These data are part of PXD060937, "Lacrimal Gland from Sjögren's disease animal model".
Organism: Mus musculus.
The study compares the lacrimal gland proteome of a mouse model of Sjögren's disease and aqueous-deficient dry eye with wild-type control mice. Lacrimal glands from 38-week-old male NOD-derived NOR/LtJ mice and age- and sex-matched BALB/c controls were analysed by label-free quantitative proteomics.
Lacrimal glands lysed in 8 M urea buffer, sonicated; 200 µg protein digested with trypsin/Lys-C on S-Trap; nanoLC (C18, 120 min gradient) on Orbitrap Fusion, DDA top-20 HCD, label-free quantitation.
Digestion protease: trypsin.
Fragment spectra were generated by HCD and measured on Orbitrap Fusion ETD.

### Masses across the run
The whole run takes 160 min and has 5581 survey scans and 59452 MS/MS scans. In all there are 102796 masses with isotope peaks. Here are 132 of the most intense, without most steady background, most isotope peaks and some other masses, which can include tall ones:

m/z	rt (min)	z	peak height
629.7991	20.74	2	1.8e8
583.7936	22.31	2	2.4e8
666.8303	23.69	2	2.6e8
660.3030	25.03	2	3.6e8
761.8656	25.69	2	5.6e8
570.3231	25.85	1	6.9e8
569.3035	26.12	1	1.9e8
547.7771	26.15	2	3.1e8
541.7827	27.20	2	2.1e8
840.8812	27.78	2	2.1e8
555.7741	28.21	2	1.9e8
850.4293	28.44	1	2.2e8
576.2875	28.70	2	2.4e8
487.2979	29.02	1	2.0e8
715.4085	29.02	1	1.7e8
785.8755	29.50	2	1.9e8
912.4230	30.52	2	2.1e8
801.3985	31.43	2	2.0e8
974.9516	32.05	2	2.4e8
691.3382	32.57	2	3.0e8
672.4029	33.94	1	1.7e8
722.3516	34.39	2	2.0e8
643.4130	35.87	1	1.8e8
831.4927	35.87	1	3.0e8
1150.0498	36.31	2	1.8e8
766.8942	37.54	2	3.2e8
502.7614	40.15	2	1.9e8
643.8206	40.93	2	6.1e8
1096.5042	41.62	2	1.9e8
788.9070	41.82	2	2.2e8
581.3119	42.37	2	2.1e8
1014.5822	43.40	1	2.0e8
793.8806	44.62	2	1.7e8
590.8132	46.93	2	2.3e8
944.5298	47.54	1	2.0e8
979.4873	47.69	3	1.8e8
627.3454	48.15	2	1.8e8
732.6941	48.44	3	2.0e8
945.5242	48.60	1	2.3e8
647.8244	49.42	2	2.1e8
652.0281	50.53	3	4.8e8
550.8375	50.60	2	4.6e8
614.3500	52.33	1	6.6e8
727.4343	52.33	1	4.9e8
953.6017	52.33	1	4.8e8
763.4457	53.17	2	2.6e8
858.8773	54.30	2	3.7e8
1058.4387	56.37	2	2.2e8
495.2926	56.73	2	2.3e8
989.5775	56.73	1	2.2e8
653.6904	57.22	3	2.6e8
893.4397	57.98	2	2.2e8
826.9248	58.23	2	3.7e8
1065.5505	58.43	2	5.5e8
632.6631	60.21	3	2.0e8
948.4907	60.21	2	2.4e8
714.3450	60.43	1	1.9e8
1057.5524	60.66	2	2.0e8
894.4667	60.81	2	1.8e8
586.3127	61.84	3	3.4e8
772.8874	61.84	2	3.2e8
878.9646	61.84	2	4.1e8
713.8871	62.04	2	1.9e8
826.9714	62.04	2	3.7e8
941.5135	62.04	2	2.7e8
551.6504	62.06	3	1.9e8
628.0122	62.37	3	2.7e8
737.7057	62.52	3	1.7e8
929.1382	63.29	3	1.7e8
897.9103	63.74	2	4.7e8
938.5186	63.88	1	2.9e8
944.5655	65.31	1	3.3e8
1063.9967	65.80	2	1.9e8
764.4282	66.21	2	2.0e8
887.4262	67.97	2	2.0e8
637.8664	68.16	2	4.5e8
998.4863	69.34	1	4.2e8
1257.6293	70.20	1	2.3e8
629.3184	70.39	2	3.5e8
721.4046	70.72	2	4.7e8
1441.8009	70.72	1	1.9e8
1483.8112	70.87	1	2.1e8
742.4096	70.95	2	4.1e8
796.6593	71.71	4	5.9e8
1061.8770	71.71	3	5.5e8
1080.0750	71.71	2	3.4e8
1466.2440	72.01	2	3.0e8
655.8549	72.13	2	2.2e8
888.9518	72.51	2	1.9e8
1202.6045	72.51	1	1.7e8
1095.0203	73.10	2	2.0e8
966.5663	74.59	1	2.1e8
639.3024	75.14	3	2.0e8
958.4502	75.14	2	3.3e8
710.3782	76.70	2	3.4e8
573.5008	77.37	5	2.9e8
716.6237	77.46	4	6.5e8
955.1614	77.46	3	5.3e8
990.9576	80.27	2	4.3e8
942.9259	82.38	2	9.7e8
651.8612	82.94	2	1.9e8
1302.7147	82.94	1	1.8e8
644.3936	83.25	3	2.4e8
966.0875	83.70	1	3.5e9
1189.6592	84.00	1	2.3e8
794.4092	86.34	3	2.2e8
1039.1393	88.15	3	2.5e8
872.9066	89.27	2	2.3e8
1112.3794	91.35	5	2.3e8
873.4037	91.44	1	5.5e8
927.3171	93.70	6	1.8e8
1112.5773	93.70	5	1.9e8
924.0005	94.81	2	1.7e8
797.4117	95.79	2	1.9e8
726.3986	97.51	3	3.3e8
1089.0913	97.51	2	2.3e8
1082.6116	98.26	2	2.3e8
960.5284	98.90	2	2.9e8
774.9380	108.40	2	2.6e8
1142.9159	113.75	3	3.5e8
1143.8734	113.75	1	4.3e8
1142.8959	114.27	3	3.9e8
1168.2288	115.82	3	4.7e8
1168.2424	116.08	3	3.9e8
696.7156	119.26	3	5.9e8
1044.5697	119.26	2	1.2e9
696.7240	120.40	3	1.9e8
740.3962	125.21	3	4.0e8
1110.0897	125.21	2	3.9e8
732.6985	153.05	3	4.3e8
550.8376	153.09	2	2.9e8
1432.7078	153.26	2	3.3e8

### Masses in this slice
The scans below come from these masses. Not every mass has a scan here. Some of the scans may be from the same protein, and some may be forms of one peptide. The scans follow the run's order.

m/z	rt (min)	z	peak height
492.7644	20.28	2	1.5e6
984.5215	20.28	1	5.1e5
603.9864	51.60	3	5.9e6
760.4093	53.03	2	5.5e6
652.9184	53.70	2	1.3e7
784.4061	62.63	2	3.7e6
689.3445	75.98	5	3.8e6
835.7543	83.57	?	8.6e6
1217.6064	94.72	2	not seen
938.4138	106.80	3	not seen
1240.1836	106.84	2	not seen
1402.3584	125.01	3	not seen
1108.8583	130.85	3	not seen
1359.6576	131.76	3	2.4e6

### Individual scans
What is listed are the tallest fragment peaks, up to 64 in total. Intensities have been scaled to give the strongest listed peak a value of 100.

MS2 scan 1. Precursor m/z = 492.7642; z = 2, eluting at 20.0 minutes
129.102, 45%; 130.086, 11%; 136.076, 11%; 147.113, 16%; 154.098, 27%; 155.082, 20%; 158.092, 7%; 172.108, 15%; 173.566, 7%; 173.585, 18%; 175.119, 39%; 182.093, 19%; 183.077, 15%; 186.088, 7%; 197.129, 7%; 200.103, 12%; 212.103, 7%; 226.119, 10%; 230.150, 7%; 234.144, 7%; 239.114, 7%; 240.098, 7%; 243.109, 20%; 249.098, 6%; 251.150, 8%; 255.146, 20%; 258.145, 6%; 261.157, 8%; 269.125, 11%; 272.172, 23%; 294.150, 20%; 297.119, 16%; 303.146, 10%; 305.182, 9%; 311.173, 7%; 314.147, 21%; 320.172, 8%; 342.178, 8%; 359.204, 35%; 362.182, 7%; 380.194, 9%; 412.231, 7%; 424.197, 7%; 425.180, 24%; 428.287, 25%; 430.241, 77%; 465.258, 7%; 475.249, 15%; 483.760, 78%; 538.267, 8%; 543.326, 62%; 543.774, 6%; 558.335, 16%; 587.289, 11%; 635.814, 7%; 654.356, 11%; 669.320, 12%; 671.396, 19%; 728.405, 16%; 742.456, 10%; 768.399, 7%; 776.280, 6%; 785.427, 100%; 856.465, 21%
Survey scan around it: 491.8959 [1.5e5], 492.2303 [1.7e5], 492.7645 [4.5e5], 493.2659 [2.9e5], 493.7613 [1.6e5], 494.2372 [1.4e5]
ID: QAGGQLASPR, 99%
From: Pulmonary surfactant-associated protein D (Sftpd, P50404)
Peaks accounted for: y1 (175.12); y2 (272.17); y3 (359.20); y4 (430.24); y5 (543.33); y7 (728.41); y8 (785.43); y9 (856.47); b2 (200.10); b4 (314.15); y1-NH3 (158.09); y2-NH3 (255.15); y3-NH3 (342.18); y4-H2O (412.23); y6-NH3 (654.36); y8-NH3 (768.40); b2-H2O (182.09); b2-NH3 (183.08); b3-H2O (239.11); b3-NH3 (240.10); b4-NH3 (297.12); b5-H2O (424.20); b5-NH3 (425.18); b6-NH3 (538.27); a2 (172.11); prec-H2O(2+) (483.76); GQ internal (186.09); GGQ internal (243.11)

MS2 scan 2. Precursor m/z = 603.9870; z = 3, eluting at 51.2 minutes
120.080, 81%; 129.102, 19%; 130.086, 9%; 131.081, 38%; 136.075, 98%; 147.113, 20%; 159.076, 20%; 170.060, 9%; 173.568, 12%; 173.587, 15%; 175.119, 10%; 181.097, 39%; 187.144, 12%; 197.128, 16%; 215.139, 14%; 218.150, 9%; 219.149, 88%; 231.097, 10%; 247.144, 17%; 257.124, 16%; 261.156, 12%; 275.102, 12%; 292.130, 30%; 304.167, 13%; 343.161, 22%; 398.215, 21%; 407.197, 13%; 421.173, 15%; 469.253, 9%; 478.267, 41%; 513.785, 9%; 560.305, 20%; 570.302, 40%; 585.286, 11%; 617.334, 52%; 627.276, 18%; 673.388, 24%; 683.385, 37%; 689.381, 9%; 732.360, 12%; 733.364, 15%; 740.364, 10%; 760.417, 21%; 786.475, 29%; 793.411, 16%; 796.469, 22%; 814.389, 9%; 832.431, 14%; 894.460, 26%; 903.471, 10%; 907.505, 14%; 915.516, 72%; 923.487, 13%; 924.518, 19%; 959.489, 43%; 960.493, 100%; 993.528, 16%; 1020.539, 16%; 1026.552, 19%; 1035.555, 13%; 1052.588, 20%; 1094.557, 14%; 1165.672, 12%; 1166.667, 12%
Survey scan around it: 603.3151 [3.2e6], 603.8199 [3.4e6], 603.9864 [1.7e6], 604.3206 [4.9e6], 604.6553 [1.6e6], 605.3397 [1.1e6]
ID: SATENAAIQQLITAHNK, 99%
From: Pulmonary surfactant-associated protein D (Sftpd, P50404)
Peaks accounted for: y1 (147.11); y2 (261.16); y2(2+) (131.08); y3 (398.22); y4 (469.25); y5 (570.30); y6 (683.39); y7 (796.47); y9 (1052.59); y10 (1165.67); b2 (159.08); b16(2+) (832.43); y1-H2O (129.10); y1-NH3 (130.09); y8-NH3 (907.51); y9-NH3 (1035.56); b7-H2O (627.28); b8-H2O (740.36); NAA internal (257.12); y10 M+1 (1166.67)

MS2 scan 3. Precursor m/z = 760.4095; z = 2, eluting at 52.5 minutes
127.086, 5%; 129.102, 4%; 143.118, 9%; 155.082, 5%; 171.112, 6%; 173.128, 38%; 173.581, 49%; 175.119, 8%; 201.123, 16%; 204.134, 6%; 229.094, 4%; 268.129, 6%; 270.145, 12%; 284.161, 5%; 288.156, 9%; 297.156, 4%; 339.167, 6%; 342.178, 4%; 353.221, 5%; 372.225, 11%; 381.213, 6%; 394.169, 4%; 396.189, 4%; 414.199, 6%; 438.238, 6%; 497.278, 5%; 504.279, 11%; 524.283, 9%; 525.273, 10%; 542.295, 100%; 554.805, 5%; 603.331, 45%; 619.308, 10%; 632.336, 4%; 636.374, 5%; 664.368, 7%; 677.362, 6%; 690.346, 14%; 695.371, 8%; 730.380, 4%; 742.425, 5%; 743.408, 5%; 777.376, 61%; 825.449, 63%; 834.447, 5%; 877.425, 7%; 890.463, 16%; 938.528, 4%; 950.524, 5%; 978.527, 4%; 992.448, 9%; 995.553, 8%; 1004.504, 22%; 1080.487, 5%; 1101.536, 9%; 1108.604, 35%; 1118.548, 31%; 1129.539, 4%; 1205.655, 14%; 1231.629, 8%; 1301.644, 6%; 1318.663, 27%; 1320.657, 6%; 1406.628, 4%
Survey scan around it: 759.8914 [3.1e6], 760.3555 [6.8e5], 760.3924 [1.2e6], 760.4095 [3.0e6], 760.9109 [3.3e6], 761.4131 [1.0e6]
ID: GLSGPP(+15.99)GLP(+15.99)GIP(+15.99)GPAGK, 75%
From: Pulmonary surfactant-associated protein D (Sftpd, P50404), if the peptide is right
Peaks accounted for: y2 (204.13); y4 (372.23); y6 (542.30); y9 (825.45); y10 (938.53); y11 (995.55); y12 (1108.60); y12(2+) (554.81); y13 (1205.66); y13(2+) (603.33); b2 (171.11); b6 (525.27); b8 (695.37); b11 (978.53); y1-H2O (129.10); b4-H2O (297.16); b8-H2O (677.36); a2 (143.12); GP-CO internal (127.09); GP internal (155.08); LS-CO internal (173.13); LS internal (201.12); GPP(+15.99) internal (268.13); P(+15.99)GL internal (284.16); P(+15.99)GPA internal (339.17); PP(+15.99)GL internal (381.21); P(+15.99)GPAG internal (396.19)

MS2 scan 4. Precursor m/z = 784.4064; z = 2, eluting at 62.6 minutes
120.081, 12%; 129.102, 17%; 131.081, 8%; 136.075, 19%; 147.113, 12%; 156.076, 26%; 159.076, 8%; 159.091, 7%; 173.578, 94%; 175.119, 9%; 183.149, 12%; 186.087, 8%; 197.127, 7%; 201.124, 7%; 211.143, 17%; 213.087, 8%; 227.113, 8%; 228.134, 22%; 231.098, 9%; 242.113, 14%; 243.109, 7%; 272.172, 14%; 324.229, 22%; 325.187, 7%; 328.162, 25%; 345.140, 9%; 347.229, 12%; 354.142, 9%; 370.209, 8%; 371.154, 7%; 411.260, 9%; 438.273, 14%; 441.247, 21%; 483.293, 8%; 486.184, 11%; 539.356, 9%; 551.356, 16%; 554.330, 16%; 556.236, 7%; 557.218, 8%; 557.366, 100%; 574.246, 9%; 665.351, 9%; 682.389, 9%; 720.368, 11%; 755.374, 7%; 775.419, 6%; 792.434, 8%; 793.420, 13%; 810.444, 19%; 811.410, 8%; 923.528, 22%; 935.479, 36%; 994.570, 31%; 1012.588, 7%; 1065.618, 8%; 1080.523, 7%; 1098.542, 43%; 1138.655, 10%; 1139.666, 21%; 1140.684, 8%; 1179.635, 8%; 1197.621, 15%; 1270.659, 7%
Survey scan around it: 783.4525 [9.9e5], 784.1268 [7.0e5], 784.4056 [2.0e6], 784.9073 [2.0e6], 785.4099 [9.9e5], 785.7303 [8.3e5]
Relative to scan 2, the neutral mass is about 242.14 Da lighter. The peaks in common include scan 2's b2. Moved by the same mass: scan 2's y3 to 156.08 (y1 here), y4 to 227.11 (y2 here), y5 to 328.16 (y3 here), y6 to 441.25 (y4 here), y7 to 554.33 (y5 here).
ID: SATENAAIQQLITAH, 99%
From: Pulmonary surfactant-associated protein D (Sftpd, P50404)
Peaks accounted for: y1 (156.08); y2 (227.11); y3 (328.16); y4 (441.25); y5 (554.33); y6 (682.39); y7 (810.44); y8 (923.53); y9 (994.57); y10 (1065.62); y11 (1179.64); b2 (159.08); b6 (574.25); y6-NH3 (665.35); y7-H2O (792.43); y7-NH3 (793.42); b3-H2O (242.11); b4-H2O (371.15); b5-NH3 (486.18); b6-H2O (556.24); b6-NH3 (557.22); a2 (131.08); TEN internal (345.14); IQQ internal (370.21); IQQL internal (483.29)

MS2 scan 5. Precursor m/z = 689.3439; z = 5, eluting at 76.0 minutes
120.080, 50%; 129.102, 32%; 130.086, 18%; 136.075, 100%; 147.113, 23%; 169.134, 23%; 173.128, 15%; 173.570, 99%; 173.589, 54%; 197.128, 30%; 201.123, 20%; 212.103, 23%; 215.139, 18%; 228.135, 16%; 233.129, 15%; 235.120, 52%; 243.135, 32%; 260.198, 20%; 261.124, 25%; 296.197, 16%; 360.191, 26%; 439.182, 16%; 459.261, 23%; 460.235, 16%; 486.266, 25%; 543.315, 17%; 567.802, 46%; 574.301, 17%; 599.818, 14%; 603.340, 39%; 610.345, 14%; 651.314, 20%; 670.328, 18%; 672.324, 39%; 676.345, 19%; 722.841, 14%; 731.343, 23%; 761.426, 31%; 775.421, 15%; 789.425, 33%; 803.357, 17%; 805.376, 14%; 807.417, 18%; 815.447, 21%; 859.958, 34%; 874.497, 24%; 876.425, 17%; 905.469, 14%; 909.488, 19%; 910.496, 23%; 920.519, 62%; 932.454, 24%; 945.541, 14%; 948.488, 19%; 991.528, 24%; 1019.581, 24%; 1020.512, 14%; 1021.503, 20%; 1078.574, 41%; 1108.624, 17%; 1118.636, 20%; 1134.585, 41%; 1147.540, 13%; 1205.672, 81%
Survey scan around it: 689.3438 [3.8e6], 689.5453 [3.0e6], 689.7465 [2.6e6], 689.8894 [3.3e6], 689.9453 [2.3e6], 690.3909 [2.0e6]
ID: HPPEN(+0.98)GKPNILNC(+45.99)YVTQFHPPHIEIQMLK as its M+1 isotope, 70% / HPPENGKPN(+0.98)ILNC(+45.99)YVTQFHPPHIEIQMLK as its M+1 isotope, 15%
From: Beta-2-microglobulin (B2m, P01887)
Fragments explained for the leading candidate: y1 (147.11); y2 (260.20); y6 (761.43); y7 (874.50); y9 (1108.62); y10 (1205.67); y10(2+) (603.34); y14(2+) (859.96); y15(2+) (909.49); b2 (235.12); b11(2+) (599.82); b13(2+) (731.34); y1-H2O (129.10); y1-NH3 (130.09); PPEN(+0.98) internal (439.18); PPHIE internal (574.30); Imm-F (120.08); Imm-Y (136.08)

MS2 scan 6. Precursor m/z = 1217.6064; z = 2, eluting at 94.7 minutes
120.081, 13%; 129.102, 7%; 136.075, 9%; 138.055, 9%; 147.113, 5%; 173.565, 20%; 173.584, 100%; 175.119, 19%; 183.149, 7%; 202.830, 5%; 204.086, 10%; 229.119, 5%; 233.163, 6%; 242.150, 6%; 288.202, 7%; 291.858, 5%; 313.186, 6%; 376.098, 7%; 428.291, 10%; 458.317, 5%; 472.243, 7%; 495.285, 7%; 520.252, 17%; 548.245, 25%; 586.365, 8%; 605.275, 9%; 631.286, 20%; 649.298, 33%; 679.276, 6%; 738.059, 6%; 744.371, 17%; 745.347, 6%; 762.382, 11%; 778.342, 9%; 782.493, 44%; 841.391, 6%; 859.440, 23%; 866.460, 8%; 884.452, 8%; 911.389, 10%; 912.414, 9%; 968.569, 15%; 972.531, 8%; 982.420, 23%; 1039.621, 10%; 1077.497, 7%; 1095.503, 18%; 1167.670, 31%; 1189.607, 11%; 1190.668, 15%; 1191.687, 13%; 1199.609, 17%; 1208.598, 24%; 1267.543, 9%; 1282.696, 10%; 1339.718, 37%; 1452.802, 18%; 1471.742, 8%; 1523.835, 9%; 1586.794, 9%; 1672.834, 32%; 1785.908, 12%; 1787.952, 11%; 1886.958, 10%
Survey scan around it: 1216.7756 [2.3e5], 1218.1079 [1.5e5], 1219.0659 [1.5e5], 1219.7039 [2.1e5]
ID: (-17.03)-QIEGHTIC(+45.99)ALGDGAAWPVQGLIR, 99%
From: NADH dehydrogenase [ubiquinone] flavoprotein 1, mitochondrial (Ndufv1, Q91YT0)
Peaks accounted for: y1 (175.12); y2 (288.20); y4 (458.32); y5 (586.37); y7 (782.49); y8 (968.57); y9 (1039.62); y11 (1167.67); y12 (1282.70); y13 (1339.72); y14 (1452.80); y15 (1523.84); y16 (1672.83); y17 (1785.91); y18 (1886.96); b5 (548.25); b6 (649.30); b7 (762.38); b8 (911.39); b9 (982.42); b10 (1095.50); b12 (1267.54); y17-H2O(2+) (884.45); b6-H2O (631.29); b7-H2O (744.37); b7-NH3 (745.35); b10-H2O (1077.50); a5 (520.25); prec-H2O(2+) (1208.60); ALG internal (242.15)

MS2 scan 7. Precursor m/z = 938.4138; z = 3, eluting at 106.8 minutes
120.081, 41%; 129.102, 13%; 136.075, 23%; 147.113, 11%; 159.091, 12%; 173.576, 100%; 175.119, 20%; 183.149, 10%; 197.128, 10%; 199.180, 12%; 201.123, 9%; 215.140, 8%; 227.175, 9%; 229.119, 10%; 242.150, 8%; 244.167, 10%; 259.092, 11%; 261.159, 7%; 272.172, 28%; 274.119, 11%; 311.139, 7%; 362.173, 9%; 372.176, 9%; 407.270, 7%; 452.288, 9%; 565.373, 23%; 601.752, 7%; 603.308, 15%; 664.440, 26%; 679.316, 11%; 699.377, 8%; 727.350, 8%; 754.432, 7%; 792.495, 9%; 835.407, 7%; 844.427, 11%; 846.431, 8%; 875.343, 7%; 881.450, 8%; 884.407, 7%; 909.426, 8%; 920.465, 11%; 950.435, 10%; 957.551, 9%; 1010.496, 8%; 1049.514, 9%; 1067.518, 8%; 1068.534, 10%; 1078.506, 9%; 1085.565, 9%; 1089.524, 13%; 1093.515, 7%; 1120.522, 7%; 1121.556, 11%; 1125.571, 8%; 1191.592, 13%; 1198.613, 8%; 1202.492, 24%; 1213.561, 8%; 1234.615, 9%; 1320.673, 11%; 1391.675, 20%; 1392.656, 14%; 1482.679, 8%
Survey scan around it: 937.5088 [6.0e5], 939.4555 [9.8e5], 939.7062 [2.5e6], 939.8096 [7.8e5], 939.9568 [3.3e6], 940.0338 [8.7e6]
ID: DWSFYILAHTEFTPTETDTYAC(+45.99)R, 60%
From: Beta-2-microglobulin (B2m, P01887), if the peptide is right
Peaks accounted for: y1 (175.12); y7 (875.34); y10 (1202.49); y10(2+) (601.75); a2 (274.12); Imm-F (120.08); Imm-Y (136.08); Imm-W (159.09)

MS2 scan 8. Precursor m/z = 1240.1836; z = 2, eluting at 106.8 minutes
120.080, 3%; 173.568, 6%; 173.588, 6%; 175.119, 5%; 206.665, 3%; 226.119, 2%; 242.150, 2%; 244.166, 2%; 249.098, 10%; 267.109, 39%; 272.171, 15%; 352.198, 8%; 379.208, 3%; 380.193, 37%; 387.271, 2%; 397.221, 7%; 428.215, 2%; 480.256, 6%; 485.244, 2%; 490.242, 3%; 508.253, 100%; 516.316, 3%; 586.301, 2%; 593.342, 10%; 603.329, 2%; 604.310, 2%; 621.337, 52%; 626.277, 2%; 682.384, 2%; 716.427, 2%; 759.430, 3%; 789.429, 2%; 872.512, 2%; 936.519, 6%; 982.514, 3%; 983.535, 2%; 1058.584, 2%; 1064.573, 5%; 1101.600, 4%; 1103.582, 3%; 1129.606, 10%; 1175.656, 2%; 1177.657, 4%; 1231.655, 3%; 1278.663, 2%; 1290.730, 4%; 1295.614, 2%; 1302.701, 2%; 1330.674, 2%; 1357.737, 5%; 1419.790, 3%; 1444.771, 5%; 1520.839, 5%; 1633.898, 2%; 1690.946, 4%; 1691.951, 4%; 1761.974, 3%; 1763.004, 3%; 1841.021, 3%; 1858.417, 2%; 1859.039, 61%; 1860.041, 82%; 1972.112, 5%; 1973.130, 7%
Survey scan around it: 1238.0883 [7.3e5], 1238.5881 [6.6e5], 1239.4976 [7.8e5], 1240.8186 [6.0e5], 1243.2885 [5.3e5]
ID: (+42.01)-SHIQIPAGLTELLQGYTVEVLR, 99%
From: cAMP-dependent protein kinase type II-alpha regulatory subunit (Prkar2a, Q8K1M3)
Peaks accounted for: y1 (175.12); y3 (387.27); y4 (516.32); y6 (716.43); y8 (936.52); y9 (1064.57); y10 (1177.66); y11 (1290.73); y12 (1419.79); y13 (1520.84); y14 (1633.90); y15 (1690.95); y16 (1761.97); y17 (1859.04); y18 (1972.11); y21(2+) (1175.66); b2 (267.11); b3 (380.19); b4 (508.25); b5 (621.34); b7 (789.43); b12 (1302.70); b18(2+) (982.51); y17-H2O (1841.02); b2-H2O (249.10); b4-H2O (490.24); b5-H2O (603.33); b5-NH3 (604.31); b11-H2O(2+) (586.30); a3 (352.20); a4 (480.26); a5 (593.34); prec-NH3(2+) (1231.66); PAG internal (226.12); IQ internal (242.15); HIQ internal (379.21); y15 M+1 (1691.95); y17 M+1 (1860.04); y18 M+1 (1973.13)

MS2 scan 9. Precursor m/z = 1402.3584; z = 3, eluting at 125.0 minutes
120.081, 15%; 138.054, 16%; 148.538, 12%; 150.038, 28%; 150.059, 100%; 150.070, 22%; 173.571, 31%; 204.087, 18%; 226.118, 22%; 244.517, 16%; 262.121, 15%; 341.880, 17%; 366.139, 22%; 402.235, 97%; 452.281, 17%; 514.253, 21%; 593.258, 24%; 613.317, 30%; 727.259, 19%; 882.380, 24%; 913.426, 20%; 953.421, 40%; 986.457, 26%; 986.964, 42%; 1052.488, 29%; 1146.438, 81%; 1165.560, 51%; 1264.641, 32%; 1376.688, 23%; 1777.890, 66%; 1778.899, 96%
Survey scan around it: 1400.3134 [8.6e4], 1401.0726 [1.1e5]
ID: KDSFDMYSGDPQLLLNFLTEIPDSTLVLVASYDDPGTK, 90%
From: Protein FAM3D (Fam3d, P97805)
Peaks accounted for: y4 (402.24); y8 (882.38); y9 (953.42); y10 (1052.49); y11 (1165.56); y12 (1264.64); y17 (1777.89); b5 (593.26); b10 (1146.44); b17(2+) (986.46); b2-H2O (226.12); b32-NH3(2+) (1778.90); PDSTL internal (514.25); PDSTLV internal (613.32); Imm-F (120.08); b17(2+) M+1 (986.96)

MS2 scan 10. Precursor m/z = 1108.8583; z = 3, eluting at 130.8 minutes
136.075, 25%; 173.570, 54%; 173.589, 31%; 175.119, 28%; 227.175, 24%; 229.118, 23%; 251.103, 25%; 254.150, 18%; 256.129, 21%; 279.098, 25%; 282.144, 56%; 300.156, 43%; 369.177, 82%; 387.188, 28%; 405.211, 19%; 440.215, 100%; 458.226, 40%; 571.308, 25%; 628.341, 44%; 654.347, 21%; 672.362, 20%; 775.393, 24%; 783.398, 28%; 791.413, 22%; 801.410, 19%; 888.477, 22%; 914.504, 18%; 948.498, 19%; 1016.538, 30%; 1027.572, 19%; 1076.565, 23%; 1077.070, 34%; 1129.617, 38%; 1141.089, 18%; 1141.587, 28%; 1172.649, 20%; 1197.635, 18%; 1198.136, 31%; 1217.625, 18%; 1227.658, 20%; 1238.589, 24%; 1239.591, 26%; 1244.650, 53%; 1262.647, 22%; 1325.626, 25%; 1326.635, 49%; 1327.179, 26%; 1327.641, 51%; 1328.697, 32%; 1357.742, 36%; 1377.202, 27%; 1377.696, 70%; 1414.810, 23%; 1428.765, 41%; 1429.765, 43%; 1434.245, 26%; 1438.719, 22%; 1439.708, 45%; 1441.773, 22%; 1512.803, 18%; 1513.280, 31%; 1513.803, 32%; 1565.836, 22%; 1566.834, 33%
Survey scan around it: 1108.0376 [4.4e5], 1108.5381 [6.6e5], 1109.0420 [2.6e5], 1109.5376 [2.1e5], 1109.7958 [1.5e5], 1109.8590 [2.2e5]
ID: DYLSGFQEQC(+45.99)DAILNDVNSALQHLESLQK, 60%
From: Conserved oligomeric Golgi complex subunit 3 (Cog3, Q8CI04), if the peptide is right
Peaks accounted for: y14(2+) (791.41); b2 (279.10); a2 (251.10); Imm-Y (136.08)

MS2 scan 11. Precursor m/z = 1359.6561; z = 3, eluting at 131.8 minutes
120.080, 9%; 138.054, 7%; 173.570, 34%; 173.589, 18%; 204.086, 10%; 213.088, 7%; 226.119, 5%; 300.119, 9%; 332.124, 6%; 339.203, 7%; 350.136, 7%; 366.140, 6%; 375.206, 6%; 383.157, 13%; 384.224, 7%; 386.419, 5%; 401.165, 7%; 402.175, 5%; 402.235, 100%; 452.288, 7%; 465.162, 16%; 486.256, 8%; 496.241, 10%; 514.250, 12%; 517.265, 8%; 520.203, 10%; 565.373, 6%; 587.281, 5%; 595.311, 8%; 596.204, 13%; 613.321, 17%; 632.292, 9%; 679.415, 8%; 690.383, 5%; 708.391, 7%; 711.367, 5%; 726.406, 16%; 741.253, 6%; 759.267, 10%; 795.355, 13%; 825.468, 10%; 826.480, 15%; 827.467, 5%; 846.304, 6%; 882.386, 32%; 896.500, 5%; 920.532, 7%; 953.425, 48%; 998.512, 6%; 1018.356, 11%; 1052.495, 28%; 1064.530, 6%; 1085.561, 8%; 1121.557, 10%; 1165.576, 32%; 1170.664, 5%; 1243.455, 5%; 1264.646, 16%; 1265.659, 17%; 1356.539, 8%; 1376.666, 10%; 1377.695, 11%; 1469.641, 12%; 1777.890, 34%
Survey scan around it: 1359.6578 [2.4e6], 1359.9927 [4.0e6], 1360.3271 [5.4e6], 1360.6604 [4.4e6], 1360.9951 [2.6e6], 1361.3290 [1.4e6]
Compared with scan 9, this peptide measures about 128.11 Da lighter. Recurring here: scan 9's y4, y8, y9, y10, y11, y12 and y17. Moved by the same mass: that scan's b5 to 465.16 (b4 here).
ID: DSFDMYSGDPQLLLNFLTEIPDSTLVLVASYDDPGTK, 99%
From: Protein FAM3D (Fam3d, P97805)
Peaks accounted for: y4 (402.24); y5 (517.27); y6 (632.29); y7 (795.36); y8 (882.39); y9 (953.43); y10 (1052.50); y11 (1165.58); y12 (1264.65); y17 (1777.89); b3 (350.14); b4 (465.16); b5 (596.20); b6 (759.27); b7 (846.30); b9 (1018.36); b11 (1243.46); b12 (1356.54); b13 (1469.64); y4-H2O (384.22); b3-H2O (332.12); b6-H2O (741.25); DP internal (213.09); PQ internal (226.12); PDS internal (300.12); PQL internal (339.20); LNF internal (375.21); PDST internal (401.17); PQLL internal (452.29); PDSTL internal (514.25); PQLLL internal (565.37); PDSTLV internal (613.32); PQLLLN internal (679.42); Imm-F (120.08); y12 M+1 (1265.66)

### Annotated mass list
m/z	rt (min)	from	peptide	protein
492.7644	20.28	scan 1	QAGGQLASPR	Sftpd
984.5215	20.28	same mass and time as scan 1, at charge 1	QAGGQLASPR	Sftpd
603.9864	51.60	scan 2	SATENAAIQQLITAHNK	Sftpd
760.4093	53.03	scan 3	GLSGPP(+15.99)GLP(+15.99)GIP(+15.99)GPAGK (uncertain)	Sftpd, if the peptide is right
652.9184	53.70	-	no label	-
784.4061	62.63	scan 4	SATENAAIQQLITAH	Sftpd
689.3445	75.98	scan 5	HPPEN(+0.98)GKPNILNC(+45.99)YVTQFHPPHIEIQMLK as its M+1 isotope (uncertain)	B2m
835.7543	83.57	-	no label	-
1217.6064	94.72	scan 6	(-17.03)-QIEGHTIC(+45.99)ALGDGAAWPVQGLIR	Ndufv1
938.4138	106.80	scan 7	DWSFYILAHTEFTPTETDTYAC(+45.99)R (uncertain)	B2m, if the peptide is right
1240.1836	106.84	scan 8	(+42.01)-SHIQIPAGLTELLQGYTVEVLR	Prkar2a
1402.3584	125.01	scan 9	KDSFDMYSGDPQLLLNFLTEIPDSTLVLVASYDDPGTK	Fam3d
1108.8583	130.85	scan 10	DYLSGFQEQC(+45.99)DAILNDVNSALQHLESLQK (uncertain)	Cog3, if the peptide is right
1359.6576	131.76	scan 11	DSFDMYSGDPQLLLNFLTEIPDSTLVLVASYDDPGTK	Fam3d

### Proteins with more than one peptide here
- Scans 1, 2 and 4: 3 peptides of Pulmonary surfactant-associated protein D (Sftpd, P50404). These scans cover residues 282-308 of its 374 residues. Scan 3 may belong here too.
- Scans 9 and 11: 2 peptides of Protein FAM3D (Fam3d, P97805). These scans cover residues 115-152 of its 223 residues.